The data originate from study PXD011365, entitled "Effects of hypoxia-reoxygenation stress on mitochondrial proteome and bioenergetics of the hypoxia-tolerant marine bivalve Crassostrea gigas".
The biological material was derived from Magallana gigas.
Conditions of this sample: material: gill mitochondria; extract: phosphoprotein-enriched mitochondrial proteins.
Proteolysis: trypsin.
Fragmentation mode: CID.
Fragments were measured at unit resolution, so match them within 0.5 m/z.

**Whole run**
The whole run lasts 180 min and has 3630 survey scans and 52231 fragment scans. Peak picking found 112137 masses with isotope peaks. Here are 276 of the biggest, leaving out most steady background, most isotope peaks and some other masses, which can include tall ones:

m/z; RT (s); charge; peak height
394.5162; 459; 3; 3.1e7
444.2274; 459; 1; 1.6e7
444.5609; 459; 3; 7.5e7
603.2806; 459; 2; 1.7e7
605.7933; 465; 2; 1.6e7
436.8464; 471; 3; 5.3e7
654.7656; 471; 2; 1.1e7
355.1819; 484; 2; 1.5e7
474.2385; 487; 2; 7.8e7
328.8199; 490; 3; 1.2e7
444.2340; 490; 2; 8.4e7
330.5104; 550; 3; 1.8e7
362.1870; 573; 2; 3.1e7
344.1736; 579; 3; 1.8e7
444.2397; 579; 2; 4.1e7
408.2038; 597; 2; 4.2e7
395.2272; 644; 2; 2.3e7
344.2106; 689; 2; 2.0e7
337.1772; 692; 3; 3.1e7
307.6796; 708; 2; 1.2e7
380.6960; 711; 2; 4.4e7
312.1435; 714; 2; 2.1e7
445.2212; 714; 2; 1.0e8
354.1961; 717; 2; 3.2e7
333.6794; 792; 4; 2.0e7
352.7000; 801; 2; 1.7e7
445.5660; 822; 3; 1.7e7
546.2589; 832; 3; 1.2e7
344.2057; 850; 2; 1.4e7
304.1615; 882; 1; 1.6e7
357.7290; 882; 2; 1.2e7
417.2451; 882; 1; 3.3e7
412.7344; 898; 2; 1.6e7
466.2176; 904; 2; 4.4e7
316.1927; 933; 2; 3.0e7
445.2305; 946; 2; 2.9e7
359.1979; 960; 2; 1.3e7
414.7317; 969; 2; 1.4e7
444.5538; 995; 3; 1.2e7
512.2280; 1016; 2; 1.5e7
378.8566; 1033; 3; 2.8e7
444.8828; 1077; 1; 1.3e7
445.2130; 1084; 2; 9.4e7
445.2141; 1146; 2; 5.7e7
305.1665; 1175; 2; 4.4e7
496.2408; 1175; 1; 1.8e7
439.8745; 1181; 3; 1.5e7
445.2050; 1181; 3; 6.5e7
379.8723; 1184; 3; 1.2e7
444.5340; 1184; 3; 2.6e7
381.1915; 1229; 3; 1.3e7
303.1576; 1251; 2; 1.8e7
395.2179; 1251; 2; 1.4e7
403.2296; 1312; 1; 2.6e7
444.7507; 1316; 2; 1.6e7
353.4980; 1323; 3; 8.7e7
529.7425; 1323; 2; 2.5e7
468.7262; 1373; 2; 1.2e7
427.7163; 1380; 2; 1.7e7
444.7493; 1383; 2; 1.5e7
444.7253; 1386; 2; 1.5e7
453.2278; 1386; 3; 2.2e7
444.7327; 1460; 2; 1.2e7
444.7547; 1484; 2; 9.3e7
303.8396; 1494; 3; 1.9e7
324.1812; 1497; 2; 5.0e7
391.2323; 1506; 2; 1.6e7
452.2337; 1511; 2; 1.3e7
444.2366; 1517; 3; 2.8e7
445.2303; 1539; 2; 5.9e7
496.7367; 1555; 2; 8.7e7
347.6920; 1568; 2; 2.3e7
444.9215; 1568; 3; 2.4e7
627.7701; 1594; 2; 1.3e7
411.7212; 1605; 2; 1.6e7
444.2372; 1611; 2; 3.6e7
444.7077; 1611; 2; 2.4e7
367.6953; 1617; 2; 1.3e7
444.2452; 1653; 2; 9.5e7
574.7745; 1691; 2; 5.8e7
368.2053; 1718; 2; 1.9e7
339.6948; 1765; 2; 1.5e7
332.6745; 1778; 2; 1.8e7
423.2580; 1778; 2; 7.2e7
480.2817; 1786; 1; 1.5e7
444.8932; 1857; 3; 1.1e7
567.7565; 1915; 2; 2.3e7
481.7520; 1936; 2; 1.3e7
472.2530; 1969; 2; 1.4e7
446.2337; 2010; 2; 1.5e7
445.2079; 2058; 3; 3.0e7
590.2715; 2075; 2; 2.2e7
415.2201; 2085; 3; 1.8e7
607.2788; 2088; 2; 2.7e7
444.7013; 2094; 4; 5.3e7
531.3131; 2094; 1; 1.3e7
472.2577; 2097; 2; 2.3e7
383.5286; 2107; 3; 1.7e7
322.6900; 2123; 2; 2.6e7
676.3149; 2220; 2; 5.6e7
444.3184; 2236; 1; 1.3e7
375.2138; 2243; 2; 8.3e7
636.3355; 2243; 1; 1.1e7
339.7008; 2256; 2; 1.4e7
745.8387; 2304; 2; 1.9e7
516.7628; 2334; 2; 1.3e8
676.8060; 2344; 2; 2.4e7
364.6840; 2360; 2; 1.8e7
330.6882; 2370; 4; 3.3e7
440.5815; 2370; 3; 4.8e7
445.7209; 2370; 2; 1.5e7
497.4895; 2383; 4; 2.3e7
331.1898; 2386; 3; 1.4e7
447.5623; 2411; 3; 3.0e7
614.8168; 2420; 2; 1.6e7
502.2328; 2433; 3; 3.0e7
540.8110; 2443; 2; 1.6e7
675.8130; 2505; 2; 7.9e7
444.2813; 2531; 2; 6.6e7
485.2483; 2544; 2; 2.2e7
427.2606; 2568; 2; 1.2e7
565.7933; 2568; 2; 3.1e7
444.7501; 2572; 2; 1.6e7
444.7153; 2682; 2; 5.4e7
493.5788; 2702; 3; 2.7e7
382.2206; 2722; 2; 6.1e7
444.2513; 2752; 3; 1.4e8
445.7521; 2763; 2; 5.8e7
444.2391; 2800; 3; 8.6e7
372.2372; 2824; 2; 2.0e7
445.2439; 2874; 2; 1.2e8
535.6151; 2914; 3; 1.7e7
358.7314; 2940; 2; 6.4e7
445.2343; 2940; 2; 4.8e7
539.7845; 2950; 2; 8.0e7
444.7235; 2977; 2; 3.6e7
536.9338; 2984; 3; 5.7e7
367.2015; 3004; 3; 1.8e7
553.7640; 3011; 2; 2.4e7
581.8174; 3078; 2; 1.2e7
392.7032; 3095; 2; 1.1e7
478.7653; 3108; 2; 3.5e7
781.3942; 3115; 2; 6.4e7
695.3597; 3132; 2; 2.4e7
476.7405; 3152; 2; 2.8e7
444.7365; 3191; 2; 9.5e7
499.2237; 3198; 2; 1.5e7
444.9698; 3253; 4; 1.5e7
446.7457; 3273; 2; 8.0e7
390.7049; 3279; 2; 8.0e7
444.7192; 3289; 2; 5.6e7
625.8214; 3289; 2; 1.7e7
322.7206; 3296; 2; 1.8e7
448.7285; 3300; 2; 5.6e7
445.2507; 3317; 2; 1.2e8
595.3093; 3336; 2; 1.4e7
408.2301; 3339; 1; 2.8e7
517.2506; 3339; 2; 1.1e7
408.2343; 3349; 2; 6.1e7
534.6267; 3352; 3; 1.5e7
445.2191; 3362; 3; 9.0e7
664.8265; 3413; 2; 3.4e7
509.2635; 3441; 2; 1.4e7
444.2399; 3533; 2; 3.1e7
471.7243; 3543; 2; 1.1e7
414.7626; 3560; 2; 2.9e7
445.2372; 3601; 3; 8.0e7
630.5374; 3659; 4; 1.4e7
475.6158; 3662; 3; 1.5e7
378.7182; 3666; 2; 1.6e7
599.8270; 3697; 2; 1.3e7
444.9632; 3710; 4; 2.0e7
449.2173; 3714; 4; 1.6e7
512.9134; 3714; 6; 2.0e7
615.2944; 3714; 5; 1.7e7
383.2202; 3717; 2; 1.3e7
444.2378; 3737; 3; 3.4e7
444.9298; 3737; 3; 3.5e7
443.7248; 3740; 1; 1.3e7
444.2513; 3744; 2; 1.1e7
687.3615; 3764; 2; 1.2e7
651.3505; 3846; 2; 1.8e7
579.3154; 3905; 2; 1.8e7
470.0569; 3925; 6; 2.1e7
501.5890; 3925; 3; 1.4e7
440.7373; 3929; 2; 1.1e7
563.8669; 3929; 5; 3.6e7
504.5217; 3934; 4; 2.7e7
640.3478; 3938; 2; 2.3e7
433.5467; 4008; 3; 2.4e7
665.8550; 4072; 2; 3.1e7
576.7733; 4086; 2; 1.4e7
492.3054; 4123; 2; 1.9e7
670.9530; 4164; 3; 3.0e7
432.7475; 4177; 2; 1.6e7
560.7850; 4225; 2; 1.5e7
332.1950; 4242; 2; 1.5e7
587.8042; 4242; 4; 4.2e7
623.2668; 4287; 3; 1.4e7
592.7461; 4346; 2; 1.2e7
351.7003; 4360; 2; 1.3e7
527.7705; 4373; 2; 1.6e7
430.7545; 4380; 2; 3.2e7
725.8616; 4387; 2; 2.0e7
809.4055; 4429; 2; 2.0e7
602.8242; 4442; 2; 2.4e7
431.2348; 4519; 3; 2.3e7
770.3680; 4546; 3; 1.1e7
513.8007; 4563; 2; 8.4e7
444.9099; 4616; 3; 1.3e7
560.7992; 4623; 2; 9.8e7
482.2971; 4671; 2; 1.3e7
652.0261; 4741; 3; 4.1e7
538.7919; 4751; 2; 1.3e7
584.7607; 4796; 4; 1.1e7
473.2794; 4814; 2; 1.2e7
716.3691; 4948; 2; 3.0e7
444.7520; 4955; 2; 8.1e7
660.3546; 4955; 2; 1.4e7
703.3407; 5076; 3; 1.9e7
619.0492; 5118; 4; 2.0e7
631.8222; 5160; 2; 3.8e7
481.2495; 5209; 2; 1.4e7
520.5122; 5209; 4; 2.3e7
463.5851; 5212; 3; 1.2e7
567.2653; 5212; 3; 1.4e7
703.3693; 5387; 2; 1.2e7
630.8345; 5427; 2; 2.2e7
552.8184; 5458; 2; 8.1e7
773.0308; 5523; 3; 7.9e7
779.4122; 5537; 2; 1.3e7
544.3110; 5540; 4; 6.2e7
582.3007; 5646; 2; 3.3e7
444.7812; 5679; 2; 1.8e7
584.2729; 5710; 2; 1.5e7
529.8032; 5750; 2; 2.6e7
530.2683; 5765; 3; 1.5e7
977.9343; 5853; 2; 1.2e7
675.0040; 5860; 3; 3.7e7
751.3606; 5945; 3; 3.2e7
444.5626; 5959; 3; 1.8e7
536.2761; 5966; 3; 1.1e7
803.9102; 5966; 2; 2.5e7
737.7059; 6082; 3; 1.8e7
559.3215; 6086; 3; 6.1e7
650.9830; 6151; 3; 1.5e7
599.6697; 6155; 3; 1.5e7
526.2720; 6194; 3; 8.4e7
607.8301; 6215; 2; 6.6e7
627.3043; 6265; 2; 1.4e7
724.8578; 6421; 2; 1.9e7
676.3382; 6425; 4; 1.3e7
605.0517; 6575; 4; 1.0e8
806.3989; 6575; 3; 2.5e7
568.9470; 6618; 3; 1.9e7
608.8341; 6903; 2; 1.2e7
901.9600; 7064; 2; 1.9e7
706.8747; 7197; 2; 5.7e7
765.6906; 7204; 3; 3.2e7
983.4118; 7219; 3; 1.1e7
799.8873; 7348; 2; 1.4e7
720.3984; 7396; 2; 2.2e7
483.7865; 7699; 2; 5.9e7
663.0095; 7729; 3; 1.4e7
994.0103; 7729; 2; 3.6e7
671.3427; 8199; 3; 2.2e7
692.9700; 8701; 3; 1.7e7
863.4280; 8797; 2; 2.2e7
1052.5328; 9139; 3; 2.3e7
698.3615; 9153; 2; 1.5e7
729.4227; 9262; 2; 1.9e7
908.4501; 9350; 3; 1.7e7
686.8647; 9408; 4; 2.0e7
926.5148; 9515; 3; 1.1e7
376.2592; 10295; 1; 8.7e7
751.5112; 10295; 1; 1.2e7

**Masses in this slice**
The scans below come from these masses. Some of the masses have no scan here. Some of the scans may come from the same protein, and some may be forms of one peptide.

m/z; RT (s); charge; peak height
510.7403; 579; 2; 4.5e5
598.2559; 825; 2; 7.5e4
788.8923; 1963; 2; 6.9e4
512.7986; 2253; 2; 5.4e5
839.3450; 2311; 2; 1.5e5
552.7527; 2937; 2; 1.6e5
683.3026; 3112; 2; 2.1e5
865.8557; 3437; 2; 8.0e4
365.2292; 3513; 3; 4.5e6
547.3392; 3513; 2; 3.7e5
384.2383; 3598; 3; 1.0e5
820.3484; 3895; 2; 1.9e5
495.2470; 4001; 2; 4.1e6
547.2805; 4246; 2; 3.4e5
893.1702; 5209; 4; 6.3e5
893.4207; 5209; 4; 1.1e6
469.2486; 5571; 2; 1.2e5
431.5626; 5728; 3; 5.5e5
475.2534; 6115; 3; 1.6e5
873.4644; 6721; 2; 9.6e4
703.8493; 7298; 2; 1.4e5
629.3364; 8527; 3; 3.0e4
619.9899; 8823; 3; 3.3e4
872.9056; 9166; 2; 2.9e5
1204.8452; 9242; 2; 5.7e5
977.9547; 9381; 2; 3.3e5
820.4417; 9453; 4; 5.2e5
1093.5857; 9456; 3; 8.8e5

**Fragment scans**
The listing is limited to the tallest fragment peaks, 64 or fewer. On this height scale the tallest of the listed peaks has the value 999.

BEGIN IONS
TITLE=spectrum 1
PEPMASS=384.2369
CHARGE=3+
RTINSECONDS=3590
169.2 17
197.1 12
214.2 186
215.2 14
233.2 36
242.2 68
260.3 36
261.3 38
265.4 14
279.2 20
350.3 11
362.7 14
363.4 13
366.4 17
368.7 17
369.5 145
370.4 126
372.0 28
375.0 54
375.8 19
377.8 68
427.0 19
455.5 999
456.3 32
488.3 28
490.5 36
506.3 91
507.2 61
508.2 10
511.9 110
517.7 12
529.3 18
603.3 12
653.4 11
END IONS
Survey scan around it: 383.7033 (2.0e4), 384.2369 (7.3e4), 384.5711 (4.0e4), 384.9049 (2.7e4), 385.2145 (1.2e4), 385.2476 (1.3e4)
Marked peaks:
  214.2 a2
  242.2 b2
  455.5 y8^2
  511.9 y9^2
Leading candidate: [Carbamidomethyl]-ALGLPIERPK [moderate, 65%]; or another sequence or form [very weak, 35%]
Protein: Citrate synthase (A0A8W8MWR9, Magallana gigas), if the peptide is right

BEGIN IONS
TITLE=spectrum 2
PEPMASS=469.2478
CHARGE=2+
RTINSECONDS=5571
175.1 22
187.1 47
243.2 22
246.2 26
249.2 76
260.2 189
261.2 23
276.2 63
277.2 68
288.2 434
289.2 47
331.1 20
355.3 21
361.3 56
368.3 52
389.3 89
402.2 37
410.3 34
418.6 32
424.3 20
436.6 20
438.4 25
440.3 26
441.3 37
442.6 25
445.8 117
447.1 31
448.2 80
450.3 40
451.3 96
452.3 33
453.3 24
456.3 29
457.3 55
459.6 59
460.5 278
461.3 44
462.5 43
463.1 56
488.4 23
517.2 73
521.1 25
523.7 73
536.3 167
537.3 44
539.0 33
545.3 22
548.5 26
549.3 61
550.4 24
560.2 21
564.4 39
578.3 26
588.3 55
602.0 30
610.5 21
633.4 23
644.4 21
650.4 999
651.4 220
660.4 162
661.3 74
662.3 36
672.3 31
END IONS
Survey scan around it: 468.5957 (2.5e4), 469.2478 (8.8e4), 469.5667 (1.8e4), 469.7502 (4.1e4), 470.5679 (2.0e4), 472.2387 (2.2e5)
Marked peaks:
  175.1 y1
  260.2 a2
  276.2 y2
  288.2 b2
  389.3 y3
  402.2 b3
  460.5 precursor-H2O^2
  536.3 y4
  537.3 y4 M+1
  549.3 b4
  550.4 b4 M+1
  633.4 y5-NH3
  644.4 b5-H2O
  650.4 y5
  651.4 y5 M+1
Leading candidate: TWNFLTR [very strong, 99%]
Protein: Phospholipid/glycerol acyltransferase domain-containing protein (A0A8W8MNY9, Magallana gigas)

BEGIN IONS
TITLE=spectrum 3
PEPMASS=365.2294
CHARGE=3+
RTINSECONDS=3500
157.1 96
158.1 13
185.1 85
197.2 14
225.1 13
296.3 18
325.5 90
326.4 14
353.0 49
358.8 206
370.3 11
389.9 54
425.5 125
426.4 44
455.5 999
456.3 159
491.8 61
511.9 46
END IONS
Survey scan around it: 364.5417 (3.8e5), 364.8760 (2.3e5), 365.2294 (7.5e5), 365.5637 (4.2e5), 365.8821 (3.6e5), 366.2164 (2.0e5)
Marked peaks:
  157.1 a2
  185.1 b2
  455.5 y8^2
  511.9 y9^2
Leading candidate: ALGLPIERPK [very strong, 99%]
Protein: Citrate synthase (A0A8W8MWR9, Magallana gigas)

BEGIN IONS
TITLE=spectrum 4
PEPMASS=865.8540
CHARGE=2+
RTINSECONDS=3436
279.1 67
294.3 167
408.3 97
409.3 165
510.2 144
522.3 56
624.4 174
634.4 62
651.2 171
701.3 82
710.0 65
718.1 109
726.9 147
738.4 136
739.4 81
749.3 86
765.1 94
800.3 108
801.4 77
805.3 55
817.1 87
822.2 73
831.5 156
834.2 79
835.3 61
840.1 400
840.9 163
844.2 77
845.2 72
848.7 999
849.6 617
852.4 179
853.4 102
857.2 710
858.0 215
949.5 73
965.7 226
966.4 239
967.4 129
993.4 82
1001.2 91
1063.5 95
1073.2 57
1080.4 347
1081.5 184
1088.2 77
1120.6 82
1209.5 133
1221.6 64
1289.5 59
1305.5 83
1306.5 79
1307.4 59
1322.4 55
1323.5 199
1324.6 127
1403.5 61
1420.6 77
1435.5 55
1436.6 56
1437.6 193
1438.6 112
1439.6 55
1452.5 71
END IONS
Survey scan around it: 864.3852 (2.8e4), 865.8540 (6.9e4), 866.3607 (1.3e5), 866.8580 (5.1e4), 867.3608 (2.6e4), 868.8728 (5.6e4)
Marked peaks:
  279.1 b2
  294.3 y2
  408.3 b3
  409.3 y3
  510.2 y4
  522.3 b4
  624.4 y5
  651.2 b5
  726.9 y12^2
  738.4 y6
  739.4 y6 M+1
  800.3 y13^2
  852.4 y7
  853.4 y7 M+1
  857.2 precursor-H2O^2
  949.5 y8-NH3
  966.4 y8
  967.4 y8 M+1
  993.4 b8
  1063.5 y9-NH3
  1080.4 y9
  1081.5 y9 M+1
  1209.5 y10
  1221.6 b10
  1305.5 b11-NH3
  1322.4 b11
  1323.5 y11
  1324.6 y11 M+1
  1420.6 b12-NH3
  1435.5 y12-NH3
  1436.6 y12-NH3 M+1
  1437.6 b12
  1438.6 b12 M+1
  1452.5 y12
Leading candidate: MFENENNNNNTDFK [very strong, 99%]
Protein: Epidermal growth factor receptor substrate 15 (A0A8W8IM11, Magallana gigas)

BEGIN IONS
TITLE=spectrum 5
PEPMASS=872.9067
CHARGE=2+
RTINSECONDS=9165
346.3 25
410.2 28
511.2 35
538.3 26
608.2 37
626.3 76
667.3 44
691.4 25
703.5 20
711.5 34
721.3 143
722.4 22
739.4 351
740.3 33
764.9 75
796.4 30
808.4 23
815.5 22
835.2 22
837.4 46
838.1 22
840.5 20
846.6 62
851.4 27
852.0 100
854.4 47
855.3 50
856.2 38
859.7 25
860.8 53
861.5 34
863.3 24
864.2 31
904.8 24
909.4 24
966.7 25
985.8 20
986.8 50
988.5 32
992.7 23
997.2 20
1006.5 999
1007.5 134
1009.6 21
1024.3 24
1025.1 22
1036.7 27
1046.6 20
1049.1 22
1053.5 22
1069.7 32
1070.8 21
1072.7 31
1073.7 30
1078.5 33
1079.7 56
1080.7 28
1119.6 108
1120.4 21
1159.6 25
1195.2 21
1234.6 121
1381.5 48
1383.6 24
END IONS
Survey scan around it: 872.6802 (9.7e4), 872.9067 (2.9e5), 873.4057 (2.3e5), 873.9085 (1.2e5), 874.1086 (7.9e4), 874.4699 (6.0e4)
Marked peaks:
  346.3 b3-H2O
  511.2 b4
  538.3 y4
  608.2 b5-H2O
  626.3 b5
  667.3 y5
  691.4 y11^2
  721.3 b6-H2O
  722.4 b6-H2O M+1
  739.4 b6
  740.3 b6 M+1
  764.9 y12^2
  796.4 y6
  808.4 a7
  815.5 y13^2
  909.4 y7
  988.5 y8-H2O
  1006.5 y8
  1007.5 y8 M+1
  1078.5 b9
  1119.6 y9
  1120.4 y9 M+1
  1234.6 y10
Leading candidate: DTFFDIPLEESFER [very strong, 99%]
Protein: Large ribosomal subunit protein mL64 (CGI_10020317, K1RML5, Magallana gigas)

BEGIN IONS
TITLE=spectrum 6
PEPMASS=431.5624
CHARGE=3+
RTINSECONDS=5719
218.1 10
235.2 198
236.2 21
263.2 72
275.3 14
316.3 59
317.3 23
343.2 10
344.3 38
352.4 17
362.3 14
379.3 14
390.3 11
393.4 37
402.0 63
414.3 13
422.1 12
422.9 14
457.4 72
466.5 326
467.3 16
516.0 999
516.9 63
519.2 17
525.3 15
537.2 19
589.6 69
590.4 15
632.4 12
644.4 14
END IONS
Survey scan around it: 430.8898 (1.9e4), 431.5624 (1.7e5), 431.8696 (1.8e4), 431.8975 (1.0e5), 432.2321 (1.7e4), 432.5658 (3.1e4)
Marked peaks:
  466.5 b9^2
Leading candidate: STATQVDDLKSK [strong, 90%]
Protein: Dynein beta chain, ciliary (CGI_10005381, K1PAG1, Magallana gigas)

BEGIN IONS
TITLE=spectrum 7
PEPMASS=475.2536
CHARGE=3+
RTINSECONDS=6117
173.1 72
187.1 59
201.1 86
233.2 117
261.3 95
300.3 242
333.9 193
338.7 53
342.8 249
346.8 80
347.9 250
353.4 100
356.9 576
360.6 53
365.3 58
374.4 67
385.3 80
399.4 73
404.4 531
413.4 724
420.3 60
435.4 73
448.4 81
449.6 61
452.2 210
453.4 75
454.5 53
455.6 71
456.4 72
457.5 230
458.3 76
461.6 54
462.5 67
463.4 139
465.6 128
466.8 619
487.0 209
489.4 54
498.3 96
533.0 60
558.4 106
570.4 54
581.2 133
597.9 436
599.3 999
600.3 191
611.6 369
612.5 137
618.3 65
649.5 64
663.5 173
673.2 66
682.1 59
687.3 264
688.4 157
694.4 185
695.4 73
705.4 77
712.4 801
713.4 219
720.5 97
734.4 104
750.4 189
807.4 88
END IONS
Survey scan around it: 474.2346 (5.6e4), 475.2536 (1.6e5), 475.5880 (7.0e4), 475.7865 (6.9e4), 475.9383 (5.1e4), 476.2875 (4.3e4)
Marked peaks:
  300.3 b5^2 or y5^2
  347.9 b6-H2O^2 or y6-H2O^2
  356.9 y6^2 or b6^2
  365.3 y3
  404.4 b7-H2O^2 or y7-H2O^2
  413.4 y7^2 or b7^2
  452.2 y4
  453.4 y4 M+1
  487.0 b8^2
  599.3 y5 or b5
  694.4 b6-H2O or y6-H2O
  712.4 y6
  713.4 y6 M+1
  807.4 b7-H2O or y7-H2O
Leading candidate: EKEDPLLFSAFK [very strong, 99%]
Protein: Nodal modulator 3 (CGI_10024118, K1Q4H2, Magallana gigas)

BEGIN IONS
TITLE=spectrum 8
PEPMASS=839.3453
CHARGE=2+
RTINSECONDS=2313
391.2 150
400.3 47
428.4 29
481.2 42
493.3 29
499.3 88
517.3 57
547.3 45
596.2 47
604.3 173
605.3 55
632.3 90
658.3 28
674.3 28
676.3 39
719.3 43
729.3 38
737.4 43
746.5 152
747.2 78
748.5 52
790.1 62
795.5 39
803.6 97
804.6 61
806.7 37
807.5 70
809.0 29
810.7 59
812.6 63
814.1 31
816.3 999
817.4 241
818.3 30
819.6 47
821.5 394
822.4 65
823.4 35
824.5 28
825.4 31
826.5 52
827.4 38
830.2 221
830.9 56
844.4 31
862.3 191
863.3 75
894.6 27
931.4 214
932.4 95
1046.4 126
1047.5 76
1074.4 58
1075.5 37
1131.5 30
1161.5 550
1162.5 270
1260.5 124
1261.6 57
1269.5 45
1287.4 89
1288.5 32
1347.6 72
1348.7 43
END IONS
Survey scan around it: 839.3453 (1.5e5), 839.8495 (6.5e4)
Marked peaks:
  391.2 y3
  499.3 b6-H2O
  517.3 b6
  547.3 y5
  604.3 y6
  605.3 y6 M+1
  632.3 b7
  674.3 y13^2
  719.3 y7
  729.3 b8-H2O
  746.5 y15^2
  747.2 b8
  816.3 y8
  817.4 y8 M+1
  830.2 precursor-H2O^2
  844.4 b9-H2O
  862.3 b9
  863.3 b9 M+1
  931.4 y9
  932.4 y9 M+1
  1046.4 y10
  1047.5 y10 M+1
  1074.4 b11
  1075.5 b11 M+1
  1161.5 y11
  1162.5 y11 M+1
  1260.5 y12
  1261.6 y12 M+1
  1269.5 b14-H2O
  1287.4 b14
  1288.5 b14 M+1
  1347.6 y13
  1348.7 y13 M+1
Leading candidate: ADGSSVDDDPDGGVSER [very strong, 99%]
Protein: ATP-binding cassette sub-family D member 2 (CGI_10008541, K1RD08, Magallana gigas)

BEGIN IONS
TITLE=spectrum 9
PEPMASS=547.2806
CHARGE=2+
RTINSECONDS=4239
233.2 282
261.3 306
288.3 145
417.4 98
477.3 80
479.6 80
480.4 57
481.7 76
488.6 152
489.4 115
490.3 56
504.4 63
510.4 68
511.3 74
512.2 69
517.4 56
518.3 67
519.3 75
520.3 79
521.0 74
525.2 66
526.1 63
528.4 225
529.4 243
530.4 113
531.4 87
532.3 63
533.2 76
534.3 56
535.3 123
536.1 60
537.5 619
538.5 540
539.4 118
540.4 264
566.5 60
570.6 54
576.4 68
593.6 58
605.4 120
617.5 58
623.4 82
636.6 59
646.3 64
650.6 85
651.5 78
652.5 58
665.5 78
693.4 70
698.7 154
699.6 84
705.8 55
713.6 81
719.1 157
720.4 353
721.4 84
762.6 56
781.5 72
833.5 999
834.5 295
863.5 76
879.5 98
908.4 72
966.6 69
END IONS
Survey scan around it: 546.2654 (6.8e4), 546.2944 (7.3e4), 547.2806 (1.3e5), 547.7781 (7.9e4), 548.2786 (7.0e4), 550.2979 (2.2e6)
Marked peaks:
  233.2 a2
  261.3 y2 or b2
  417.4 y7^2
  477.3 y4
  489.4 b4
  605.4 y5
  617.5 b5
  720.4 y6
  721.4 y6 M+1
  833.5 y7
  834.5 y7 M+1
Leading candidate: FLLDQTDNK [very strong, 99%]
Protein: Dynein beta chain, ciliary (CGI_10005381, K1PAG1, Magallana gigas)

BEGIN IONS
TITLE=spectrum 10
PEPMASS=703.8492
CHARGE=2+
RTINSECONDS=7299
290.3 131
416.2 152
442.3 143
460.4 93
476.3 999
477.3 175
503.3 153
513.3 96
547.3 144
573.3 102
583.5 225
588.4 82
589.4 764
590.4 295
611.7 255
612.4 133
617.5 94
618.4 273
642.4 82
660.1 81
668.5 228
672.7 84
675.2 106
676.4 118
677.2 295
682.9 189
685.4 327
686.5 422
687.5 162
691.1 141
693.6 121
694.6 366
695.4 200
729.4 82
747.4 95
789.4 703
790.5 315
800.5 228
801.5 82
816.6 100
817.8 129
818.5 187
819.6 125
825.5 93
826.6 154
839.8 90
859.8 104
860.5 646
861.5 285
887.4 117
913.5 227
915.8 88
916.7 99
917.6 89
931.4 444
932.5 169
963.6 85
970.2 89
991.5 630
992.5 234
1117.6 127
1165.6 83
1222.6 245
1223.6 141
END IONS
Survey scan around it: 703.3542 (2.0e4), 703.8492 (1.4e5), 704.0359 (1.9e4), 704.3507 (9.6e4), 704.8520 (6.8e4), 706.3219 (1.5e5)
Marked peaks:
  290.3 y2
  416.2 b4
  476.3 y3
  477.3 y3 M+1
  547.3 b5
  583.5 y9^2
  589.4 y4
  590.4 y4 M+1
  618.4 b6
  668.5 y11^2
  685.4 y5-NH3
  694.6 precursor-H2O^2
  789.4 y6
  790.5 y6 M+1
  800.5 b8-H2O
  801.5 b8-H2O M+1
  818.5 b8
  819.6 b8 M+1
  860.5 y7
  861.5 y7 M+1
  913.5 b9-H2O
  931.4 b9
  932.5 b9 M+1
  991.5 y8
  992.5 y8 M+1
  1117.6 b10
  1165.6 y9
  1222.6 y10
  1223.6 y10 M+1
Leading candidate: ALGC[Propionamide]MASLIWDR [strong, 90%]
Protein: Citrate synthase (A0A8W8MWR9, Magallana gigas)

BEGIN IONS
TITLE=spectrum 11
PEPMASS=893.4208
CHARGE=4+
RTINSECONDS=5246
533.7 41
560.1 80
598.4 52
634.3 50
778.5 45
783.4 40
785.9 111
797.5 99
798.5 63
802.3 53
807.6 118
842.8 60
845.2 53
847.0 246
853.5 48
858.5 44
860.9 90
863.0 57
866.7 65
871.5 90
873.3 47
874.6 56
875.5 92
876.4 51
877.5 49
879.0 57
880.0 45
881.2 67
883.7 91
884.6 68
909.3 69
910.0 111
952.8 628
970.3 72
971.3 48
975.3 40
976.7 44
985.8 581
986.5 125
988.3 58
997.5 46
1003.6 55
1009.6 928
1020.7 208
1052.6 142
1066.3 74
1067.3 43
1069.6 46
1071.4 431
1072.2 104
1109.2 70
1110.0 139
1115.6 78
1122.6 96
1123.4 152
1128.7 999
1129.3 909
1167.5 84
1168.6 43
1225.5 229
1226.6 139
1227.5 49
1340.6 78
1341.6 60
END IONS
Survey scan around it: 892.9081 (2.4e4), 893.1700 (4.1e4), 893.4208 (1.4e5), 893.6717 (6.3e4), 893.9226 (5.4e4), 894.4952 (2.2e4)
Marked peaks:
  783.4 y8
  883.7 y18^2
  952.8 y28^3
  985.8 y29^3
  1009.6 y10
  1052.6 y31^3
  1071.4 y32^3
  1128.7 y34^3
  1167.5 y12
  1168.6 y12 M+1
Leading candidate: SVGDGEAVEFDVVEGEKGNEAANVTGPEGAHVQGSK picked at isotope +1 [weak, 50%]; or SVGDGEAVEFDVVEGEKGNEAAN[Deamidated]VTGPEGAHVQGSK [very weak, 10%]; or SVGDGEAVEFDVVEGEKGN[Deamidated]EAANVTGPEGAHVQGSK [very weak, 10%]; or another sequence or form [very weak, 30%]
Protein: CSD domain-containing protein (A0A8W8KDA9, Magallana gigas), if the peptide is right

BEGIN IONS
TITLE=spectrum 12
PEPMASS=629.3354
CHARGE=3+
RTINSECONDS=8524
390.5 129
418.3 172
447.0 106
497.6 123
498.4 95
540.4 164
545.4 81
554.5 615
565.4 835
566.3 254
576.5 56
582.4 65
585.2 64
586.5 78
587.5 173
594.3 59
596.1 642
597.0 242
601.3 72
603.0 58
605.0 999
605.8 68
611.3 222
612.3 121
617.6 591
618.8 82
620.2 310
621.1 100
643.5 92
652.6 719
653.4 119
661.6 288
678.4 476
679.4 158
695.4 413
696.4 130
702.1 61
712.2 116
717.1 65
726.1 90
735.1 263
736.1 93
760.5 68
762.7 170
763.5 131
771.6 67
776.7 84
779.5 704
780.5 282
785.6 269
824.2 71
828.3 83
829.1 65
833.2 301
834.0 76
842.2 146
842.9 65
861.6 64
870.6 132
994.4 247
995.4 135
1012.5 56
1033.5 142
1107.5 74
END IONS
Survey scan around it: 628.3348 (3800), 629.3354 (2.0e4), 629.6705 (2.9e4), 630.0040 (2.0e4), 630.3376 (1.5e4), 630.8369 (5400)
Marked peaks:
  390.5 y7^2
  418.3 y4
  447.0 y8^2
  497.6 b9^2
  545.4 b10-H2O^2
  554.5 b10^2
  565.4 y5
  566.3 y5 M+1
  582.4 b5
  587.5 y11-H2O^2
  596.1 y11^2 or b11-H2O^2
  605.0 b11^2
  652.6 b12-H2O^2 or y12^2
  661.6 b12^2
  678.4 y6
  679.4 y6 M+1
  695.4 b6
  696.4 b6 M+1
  726.1 b13-H2O^2
  735.1 b13^2
  779.5 y7
  780.5 y7 M+1
  785.6 b14^2
  833.2 b15-H2O^2
  842.2 b15^2
  870.6 b16^2
  994.4 b9
  995.4 b9 M+1
  1107.5 b10
Leading candidate: DTDHILPSDITLFTLGK [very strong, 99%]
Protein: Tyrosine--tRNA ligase (A0A8W8M786, Magallana gigas)

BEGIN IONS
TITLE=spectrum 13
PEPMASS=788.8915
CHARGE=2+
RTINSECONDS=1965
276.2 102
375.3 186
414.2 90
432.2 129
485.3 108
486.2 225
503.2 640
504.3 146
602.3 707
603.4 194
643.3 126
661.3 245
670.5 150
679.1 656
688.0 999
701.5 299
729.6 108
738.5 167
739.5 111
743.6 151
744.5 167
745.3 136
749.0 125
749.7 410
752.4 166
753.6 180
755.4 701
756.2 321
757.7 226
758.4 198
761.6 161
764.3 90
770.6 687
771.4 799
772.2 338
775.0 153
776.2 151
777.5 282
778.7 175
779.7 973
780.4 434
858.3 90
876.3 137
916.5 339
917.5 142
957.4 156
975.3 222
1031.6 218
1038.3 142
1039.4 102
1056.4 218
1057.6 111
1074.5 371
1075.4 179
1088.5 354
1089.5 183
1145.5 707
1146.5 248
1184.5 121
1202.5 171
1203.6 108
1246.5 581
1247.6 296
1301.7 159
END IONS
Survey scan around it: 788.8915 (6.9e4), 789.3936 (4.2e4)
Marked peaks:
  276.2 y2
  375.3 y3
  414.2 b4-H2O
  432.2 b4
  485.3 y4-H2O
  486.2 y4-NH3
  503.2 y4
  504.3 y4 M+1
  602.3 y5
  603.4 y5 M+1
  643.3 b7-H2O
  661.3 b7
  688.0 y13^2
  701.5 y6
  738.5 y14^2
  779.7 precursor-H2O^2
  858.3 b9-H2O
  876.3 b9
  916.5 y8
  917.5 y8 M+1
  957.4 b10-H2O
  975.3 b10
  1031.6 y9
  1056.4 b11-H2O
  1057.6 b11-H2O M+1
  1074.5 b11
  1075.4 b11 M+1
  1088.5 y10
  1089.5 y10 M+1
  1145.5 y11
  1146.5 y11 M+1
  1184.5 b12-H2O
  1202.5 b12
  1203.6 b12 M+1
  1246.5 y12
  1247.6 y12 M+1
  1301.7 b13
Leading candidate: TTQTGGDSQVVQVEK [very strong, 99%]
Protein: ELMO domain-containing protein (A0A8W8IH73, Magallana gigas)

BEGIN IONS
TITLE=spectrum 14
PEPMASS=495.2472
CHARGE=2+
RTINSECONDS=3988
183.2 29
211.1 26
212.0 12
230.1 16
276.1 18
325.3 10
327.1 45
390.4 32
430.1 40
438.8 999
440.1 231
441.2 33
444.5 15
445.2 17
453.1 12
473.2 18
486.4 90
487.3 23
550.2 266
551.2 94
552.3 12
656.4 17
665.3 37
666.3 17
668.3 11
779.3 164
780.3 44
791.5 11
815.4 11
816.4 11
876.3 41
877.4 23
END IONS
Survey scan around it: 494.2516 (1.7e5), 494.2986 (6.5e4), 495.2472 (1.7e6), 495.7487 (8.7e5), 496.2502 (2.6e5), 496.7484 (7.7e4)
Marked peaks:
  183.2 a2
  211.1 b2
  438.8 y7^2
  440.1 b4
  441.2 b4 M+1
  453.1 y3
  486.4 precursor-H2O^2
  550.2 y4
  551.2 y4 M+1
  665.3 y5
  666.3 y5 M+1
  668.3 b6
  779.3 y6
  780.3 y6 M+1
  876.3 y7
  877.4 y7 M+1
Leading candidate: LPNDPMFR [very strong, 99%]
Protein: Citrate synthase (A0A8W8MWR9, Magallana gigas)

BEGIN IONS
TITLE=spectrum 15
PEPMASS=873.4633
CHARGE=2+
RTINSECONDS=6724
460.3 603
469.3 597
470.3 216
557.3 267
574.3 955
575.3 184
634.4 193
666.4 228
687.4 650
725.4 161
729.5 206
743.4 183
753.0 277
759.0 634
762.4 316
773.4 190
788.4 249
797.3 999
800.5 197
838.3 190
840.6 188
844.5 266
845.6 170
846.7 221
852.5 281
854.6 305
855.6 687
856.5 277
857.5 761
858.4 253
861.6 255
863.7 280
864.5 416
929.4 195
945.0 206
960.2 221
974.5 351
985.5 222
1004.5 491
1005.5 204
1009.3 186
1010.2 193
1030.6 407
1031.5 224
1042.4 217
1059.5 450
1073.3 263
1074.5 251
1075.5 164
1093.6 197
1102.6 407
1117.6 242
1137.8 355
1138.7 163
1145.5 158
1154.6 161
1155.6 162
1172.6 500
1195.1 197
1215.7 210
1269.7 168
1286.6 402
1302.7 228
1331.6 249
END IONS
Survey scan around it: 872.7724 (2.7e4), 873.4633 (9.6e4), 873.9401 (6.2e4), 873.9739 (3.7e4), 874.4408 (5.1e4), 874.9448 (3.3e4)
Marked peaks:
  460.3 y4
  557.3 y5-NH3
  574.3 y5
  575.3 y5 M+1
  687.4 y6
  788.4 y14^2
  800.5 y7
  857.5 y8
  858.4 y8 M+1
  864.5 precursor-H2O^2
  929.4 b9-NH3
  1004.5 y9
  1005.5 y9 M+1
  1042.4 b10-NH3
  1059.5 b10
  1117.6 y10
  1154.6 b11-H2O
  1155.6 b11-NH3
  1172.6 b11
  1269.7 b12-NH3
  1286.6 b12
Leading candidate: AVTNNELFGIINPSTR [very strong, 99%]
Protein: Dynein beta chain, ciliary (CGI_10005381, K1PAG1, Magallana gigas)

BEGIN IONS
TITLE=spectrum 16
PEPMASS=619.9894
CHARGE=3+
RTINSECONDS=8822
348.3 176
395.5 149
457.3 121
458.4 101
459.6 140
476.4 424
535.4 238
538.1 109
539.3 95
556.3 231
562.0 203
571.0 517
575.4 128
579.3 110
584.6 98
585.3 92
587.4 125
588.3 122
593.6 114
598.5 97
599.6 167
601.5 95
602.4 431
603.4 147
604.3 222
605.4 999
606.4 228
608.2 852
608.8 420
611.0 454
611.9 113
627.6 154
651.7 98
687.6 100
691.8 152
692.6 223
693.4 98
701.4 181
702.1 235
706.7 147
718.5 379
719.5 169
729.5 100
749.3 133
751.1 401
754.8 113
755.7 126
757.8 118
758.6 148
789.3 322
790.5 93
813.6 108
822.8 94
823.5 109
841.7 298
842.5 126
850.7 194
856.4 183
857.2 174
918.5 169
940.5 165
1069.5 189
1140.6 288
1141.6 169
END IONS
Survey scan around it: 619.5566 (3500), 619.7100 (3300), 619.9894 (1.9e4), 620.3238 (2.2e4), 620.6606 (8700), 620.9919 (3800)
Marked peaks:
  348.3 y3
  457.3 b5
  476.4 y4
  535.4 b11^2
  539.3 b6-NH3
  556.3 b6
  562.0 b12-H2O^2
  571.0 b12^2
  587.4 y5-H2O
  605.4 y5
  606.4 y5 M+1
  627.6 b13^2
  701.4 y13^2 or y6-NH3
  718.5 y6
  719.5 y6 M+1
  789.3 y7
  790.5 y7 M+1
  823.5 b9-H2O
  841.7 b9 or y16-H2O^2
  850.7 y16^2
  856.4 b17^2
  918.5 y8
  940.5 b10
  1069.5 b11
  1140.6 b12
  1141.6 b12 M+1
Leading candidate: GTGQIVDGLVEALEQNSK [very strong, 99%]
Protein: Protoporphyrinogen oxidase (CGI_10006854, K1PMP3, Magallana gigas)

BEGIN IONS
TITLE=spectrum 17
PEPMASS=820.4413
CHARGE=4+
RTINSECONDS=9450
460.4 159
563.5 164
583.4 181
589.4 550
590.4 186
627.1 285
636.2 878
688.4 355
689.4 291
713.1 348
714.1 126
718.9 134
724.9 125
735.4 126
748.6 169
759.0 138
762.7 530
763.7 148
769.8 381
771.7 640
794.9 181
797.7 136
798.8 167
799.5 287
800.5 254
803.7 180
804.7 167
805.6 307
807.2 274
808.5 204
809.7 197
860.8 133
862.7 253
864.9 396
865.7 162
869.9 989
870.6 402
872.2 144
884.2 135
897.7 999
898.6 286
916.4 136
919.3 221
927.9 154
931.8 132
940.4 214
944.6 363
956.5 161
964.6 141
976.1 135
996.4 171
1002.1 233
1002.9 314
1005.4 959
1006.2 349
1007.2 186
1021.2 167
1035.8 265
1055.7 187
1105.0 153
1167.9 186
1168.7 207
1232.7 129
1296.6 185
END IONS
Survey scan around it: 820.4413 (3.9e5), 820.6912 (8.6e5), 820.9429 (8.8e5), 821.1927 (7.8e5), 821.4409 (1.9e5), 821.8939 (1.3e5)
Marked peaks:
  460.4 y4
  563.5 b11^2
  589.4 y5
  590.4 y5 M+1
  636.2 y11^2
  688.4 y6
  713.1 b13^2
  769.8 b14^2
  771.7 y14^2
  808.5 b8
  869.9 b16^2
  944.6 y8
  1005.4 b19^2
  1055.7 y9-NH3 or y28^3
  1296.6 b24^2
Leading candidate: GGKEPLPEGLFWLLVTGDVPTQQQVEAITR [strong, 90%]
Protein: Citrate synthase (A0A8W8MWR9, Magallana gigas)

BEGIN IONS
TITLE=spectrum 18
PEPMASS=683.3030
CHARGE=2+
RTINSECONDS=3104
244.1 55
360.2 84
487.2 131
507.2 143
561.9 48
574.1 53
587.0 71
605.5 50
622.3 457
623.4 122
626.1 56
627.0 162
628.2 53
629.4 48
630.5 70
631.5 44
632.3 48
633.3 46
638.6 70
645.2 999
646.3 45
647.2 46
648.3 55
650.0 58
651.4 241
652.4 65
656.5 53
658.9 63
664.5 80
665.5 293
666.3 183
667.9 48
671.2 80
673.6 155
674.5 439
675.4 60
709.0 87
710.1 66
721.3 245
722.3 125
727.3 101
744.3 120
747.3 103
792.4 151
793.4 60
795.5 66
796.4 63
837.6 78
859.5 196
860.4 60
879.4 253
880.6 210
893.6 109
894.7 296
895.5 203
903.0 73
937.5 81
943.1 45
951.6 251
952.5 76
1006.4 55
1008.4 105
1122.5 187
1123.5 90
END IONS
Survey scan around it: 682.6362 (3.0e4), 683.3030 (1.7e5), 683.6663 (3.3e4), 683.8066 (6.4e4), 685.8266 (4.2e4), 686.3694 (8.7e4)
Marked peaks:
  244.1 b2
  360.2 y3
  487.2 b4
  507.2 y4
  561.9 y10^2
  574.1 b5
  622.3 y5
  623.4 y5 M+1
  645.2 b6
  646.3 b6 M+1
  674.5 precursor-H2O^2
  721.3 y6
  722.3 y6 M+1
  727.3 b7-NH3
  744.3 b7
  792.4 y7
  793.4 y7 M+1
  879.4 y8
  1006.4 b9
  1008.4 y9
  1122.5 y10
  1123.5 y10 M+1
Leading candidate: NENESAVDFANR [very strong, 99%]
Protein: Phospholipid/glycerol acyltransferase domain-containing protein (A0A8W8MNY9, Magallana gigas)

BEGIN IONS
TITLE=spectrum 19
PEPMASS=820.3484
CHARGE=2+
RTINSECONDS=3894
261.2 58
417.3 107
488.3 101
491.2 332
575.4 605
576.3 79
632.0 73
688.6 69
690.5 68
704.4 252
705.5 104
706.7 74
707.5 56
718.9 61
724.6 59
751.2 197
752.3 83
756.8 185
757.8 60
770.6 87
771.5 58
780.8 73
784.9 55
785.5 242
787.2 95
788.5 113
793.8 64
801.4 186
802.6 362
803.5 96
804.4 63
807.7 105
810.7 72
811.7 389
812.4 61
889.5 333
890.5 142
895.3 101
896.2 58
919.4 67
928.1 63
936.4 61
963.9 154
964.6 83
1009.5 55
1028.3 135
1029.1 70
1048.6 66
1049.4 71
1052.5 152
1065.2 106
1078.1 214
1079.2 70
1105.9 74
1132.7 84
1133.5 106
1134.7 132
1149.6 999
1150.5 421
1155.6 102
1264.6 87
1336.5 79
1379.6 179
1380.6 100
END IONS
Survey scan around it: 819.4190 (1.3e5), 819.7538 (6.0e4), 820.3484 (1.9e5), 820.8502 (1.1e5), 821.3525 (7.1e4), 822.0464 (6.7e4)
Marked peaks:
  261.2 b2
  417.3 y3
  488.3 y4
  491.2 b4
  575.4 y5
  576.3 y5 M+1
  690.5 y12^2
  704.4 y6
  705.5 y6 M+1
  751.2 b6
  752.3 b6 M+1
  801.4 y7-NH3
  811.7 precursor-H2O^2
  889.5 y8
  890.5 y8 M+1
  919.4 b8-NH3
  936.4 b8
  1052.5 y9
  1149.6 y10
  1150.5 y10 M+1
  1264.6 y11
  1336.5 b12
  1379.6 y12
  1380.6 y12 M+1
Leading candidate: MEDDPYANESAIER [very strong, 99%]
Protein: Epidermal growth factor receptor substrate 15 (A0A8W8IM11, Magallana gigas)

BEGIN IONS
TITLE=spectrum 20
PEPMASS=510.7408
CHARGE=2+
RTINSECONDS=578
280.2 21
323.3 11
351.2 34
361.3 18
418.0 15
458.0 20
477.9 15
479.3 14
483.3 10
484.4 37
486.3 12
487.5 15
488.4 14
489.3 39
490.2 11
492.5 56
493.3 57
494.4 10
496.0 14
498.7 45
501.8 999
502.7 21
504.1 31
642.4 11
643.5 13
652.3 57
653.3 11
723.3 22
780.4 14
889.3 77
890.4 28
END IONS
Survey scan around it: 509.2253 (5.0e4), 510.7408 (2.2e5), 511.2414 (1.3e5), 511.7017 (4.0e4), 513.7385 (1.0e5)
Marked peaks:
  489.3 b6
  490.2 b6 M+1
  501.8 precursor-H2O^2
Leading candidate: DSGASAGGGVSR [moderate, 80%]; or another sequence or form [very weak, 20%]
Protein: Dynein beta chain, ciliary (CGI_10005381, K1PAG1, Magallana gigas), if the peptide is right

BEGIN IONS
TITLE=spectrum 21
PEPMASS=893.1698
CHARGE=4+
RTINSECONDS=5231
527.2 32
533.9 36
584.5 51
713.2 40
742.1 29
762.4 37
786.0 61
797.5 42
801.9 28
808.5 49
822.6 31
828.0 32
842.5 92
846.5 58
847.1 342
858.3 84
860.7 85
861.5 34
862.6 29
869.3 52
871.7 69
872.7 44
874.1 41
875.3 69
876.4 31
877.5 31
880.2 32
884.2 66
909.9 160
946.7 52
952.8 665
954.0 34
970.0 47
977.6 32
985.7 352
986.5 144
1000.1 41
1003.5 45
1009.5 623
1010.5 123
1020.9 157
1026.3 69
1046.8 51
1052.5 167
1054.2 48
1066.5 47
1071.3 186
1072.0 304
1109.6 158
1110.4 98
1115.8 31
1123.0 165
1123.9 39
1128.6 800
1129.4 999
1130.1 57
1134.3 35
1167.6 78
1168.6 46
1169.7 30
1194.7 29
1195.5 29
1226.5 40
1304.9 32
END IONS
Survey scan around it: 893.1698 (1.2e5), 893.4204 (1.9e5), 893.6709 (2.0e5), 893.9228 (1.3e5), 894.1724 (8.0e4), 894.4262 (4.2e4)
Marked peaks:
  527.2 b6-H2O
  860.7 y26^3
  909.9 y27^3
  952.8 y28^3
  985.7 y29^3
  1009.5 y10
  1010.5 y10 M+1
  1052.5 y31^3
  1066.5 y11
  1071.3 y32^3
  1109.6 y33^3
  1128.6 y34^3
  1167.6 y12
  1168.6 y12 M+1
Leading candidate: SVGDGEAVEFDVVEGEKGNEAANVTGPEGAHVQGSK [strong, 90%]
Protein: CSD domain-containing protein (A0A8W8KDA9, Magallana gigas)

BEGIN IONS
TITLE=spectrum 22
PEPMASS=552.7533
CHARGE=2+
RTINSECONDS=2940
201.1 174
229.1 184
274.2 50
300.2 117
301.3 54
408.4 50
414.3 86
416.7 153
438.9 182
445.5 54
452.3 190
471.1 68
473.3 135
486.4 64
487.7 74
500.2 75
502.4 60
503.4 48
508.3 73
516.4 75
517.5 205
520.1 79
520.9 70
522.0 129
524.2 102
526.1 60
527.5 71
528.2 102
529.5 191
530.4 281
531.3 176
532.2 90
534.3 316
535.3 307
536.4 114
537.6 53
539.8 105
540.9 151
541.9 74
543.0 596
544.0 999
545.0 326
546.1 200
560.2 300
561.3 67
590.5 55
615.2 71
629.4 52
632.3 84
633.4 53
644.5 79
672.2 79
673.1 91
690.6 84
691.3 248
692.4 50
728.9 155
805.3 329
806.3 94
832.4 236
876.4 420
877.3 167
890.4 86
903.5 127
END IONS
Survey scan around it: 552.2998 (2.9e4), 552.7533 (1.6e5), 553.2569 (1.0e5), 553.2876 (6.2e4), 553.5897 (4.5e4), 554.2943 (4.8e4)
Marked peaks:
  201.1 a2
  229.1 b2
  300.2 b3
  414.3 b4
  438.9 y9^2
  473.3 y5
  528.2 b5-NH3
  544.0 precursor-H2O^2
  560.2 y6
  561.3 y6 M+1
  615.2 b6-NH3
  632.3 b6
  672.2 b7-NH3
  691.3 y7
  692.4 y7 M+1
  805.3 y8
  806.3 y8 M+1
  876.4 y9
  877.3 y9 M+1
Leading candidate: DLANMSGDGPK [very strong, 99%]
Protein: Dynein beta chain, ciliary (CGI_10005381, K1PAG1, Magallana gigas)

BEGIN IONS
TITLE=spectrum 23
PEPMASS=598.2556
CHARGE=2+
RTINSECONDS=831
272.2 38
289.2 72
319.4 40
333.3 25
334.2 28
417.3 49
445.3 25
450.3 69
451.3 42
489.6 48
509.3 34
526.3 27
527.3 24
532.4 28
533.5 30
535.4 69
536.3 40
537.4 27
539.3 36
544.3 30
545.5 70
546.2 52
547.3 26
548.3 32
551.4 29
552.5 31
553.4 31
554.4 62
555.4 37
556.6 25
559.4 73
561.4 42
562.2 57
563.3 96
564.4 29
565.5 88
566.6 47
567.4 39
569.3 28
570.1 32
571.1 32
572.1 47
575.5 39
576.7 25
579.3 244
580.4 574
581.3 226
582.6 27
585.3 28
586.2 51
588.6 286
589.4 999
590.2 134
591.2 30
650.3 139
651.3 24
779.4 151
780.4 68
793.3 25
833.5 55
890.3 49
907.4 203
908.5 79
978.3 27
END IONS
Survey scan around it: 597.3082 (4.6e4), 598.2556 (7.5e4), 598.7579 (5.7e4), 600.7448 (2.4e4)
Marked peaks:
  272.2 b2-NH3
  289.2 b2
  319.4 y3
  417.3 b3
  450.3 y4
  546.2 b4
  561.4 y5-H2O
  579.3 y5
  589.4 precursor-H2O^2
  650.3 y6
  651.3 y6 M+1
  779.4 y7
  780.4 y7 M+1
  907.4 y8
  908.5 y8 M+1
  978.3 b8
Leading candidate: C[Carbamidomethyl]QQEAEMTAK [very strong, 99%]
Protein: Dynein beta chain, ciliary (CGI_10005381, K1PAG1, Magallana gigas)

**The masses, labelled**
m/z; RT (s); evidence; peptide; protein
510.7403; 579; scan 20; DSGASAGGGVSR (uncertain); Dynein beta chain, ciliary (K1PAG1), if the peptide is right
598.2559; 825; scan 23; C[Carbamidomethyl]QQEAEMTAK; Dynein beta chain, ciliary (K1PAG1)
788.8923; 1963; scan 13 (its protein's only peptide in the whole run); TTQTGGDSQVVQVEK; ELMO domain-containing protein (A0A8W8IH73) (rests on one peptide)
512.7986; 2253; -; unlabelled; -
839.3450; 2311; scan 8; ADGSSVDDDPDGGVSER; ATP-binding cassette sub-family D member 2 (K1RD08)
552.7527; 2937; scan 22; DLANMSGDGPK; Dynein beta chain, ciliary (K1PAG1)
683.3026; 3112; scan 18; NENESAVDFANR; Phospholipid/glycerol acyltransferase domain-containing protein (A0A8W8MNY9)
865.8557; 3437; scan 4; MFENENNNNNTDFK; Epidermal growth factor receptor substrate 15 (A0A8W8IM11)
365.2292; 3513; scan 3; ALGLPIERPK; Citrate synthase (A0A8W8MWR9)
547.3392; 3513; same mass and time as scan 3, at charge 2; ALGLPIERPK; Citrate synthase (A0A8W8MWR9)
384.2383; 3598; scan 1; [Carbamidomethyl]-ALGLPIERPK (uncertain); Citrate synthase (A0A8W8MWR9), if the peptide is right
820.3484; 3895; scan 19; MEDDPYANESAIER; Epidermal growth factor receptor substrate 15 (A0A8W8IM11)
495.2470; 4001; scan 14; LPNDPMFR; Citrate synthase (A0A8W8MWR9)
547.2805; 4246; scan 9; FLLDQTDNK; Dynein beta chain, ciliary (K1PAG1)
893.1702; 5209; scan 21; SVGDGEAVEFDVVEGEKGNEAANVTGPEGAHVQGSK; CSD domain-containing protein (A0A8W8KDA9)
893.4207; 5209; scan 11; SVGDGEAVEFDVVEGEKGNEAANVTGPEGAHVQGSK picked at isotope +1 (uncertain); CSD domain-containing protein (A0A8W8KDA9), if the peptide is right
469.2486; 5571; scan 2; TWNFLTR; Phospholipid/glycerol acyltransferase domain-containing protein (A0A8W8MNY9)
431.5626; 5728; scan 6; STATQVDDLKSK; Dynein beta chain, ciliary (K1PAG1)
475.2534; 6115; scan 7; EKEDPLLFSAFK; Nodal modulator 3 (K1Q4H2)
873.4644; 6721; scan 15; AVTNNELFGIINPSTR; Dynein beta chain, ciliary (K1PAG1)
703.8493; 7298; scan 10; ALGC[Propionamide]MASLIWDR; Citrate synthase (A0A8W8MWR9)
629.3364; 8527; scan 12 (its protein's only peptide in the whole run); DTDHILPSDITLFTLGK; Tyrosine--tRNA ligase (A0A8W8M786) (rests on one peptide)
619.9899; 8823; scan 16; GTGQIVDGLVEALEQNSK; Protoporphyrinogen oxidase (K1PMP3)
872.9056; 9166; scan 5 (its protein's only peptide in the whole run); DTFFDIPLEESFER; Large ribosomal subunit protein mL64 (K1RML5) (rests on one peptide)
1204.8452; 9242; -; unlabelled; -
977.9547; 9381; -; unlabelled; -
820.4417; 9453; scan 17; GGKEPLPEGLFWLLVTGDVPTQQQVEAITR; Citrate synthase (A0A8W8MWR9)
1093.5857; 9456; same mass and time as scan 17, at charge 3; GGKEPLPEGLFWLLVTGDVPTQQQVEAITR; Citrate synthase (A0A8W8MWR9)

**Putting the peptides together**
- Scans 2 and 18: 2 peptides of Phospholipid/glycerol acyltransferase domain-containing protein (A0A8W8MNY9, Magallana gigas). These scans cover residues 154-160 and 404-415 of its 459 residues.
- Scans 3, 10, 14 and 17: 4 peptides of Citrate synthase (A0A8W8MWR9, Magallana gigas). These scans cover residues 112-141, 370-377 and 431-452 of its 479 residues. Scan 1 may belong here too.
- Scans 4 and 19: 2 peptides of Epidermal growth factor receptor substrate 15 (A0A8W8IM11, Magallana gigas). These scans cover residues 1210-1223 and 1260-1273 of its 1737 residues.
- Scans 6, 9, 15, 22 and 23: 5 peptides of Dynein beta chain, ciliary (CGI_10005381, K1PAG1, Magallana gigas). These scans cover residues 882-890, 2161-2176, 2189-2199, 3053-3064 and 3310-3319 of its 4464 residues. Scan 20 may belong here too.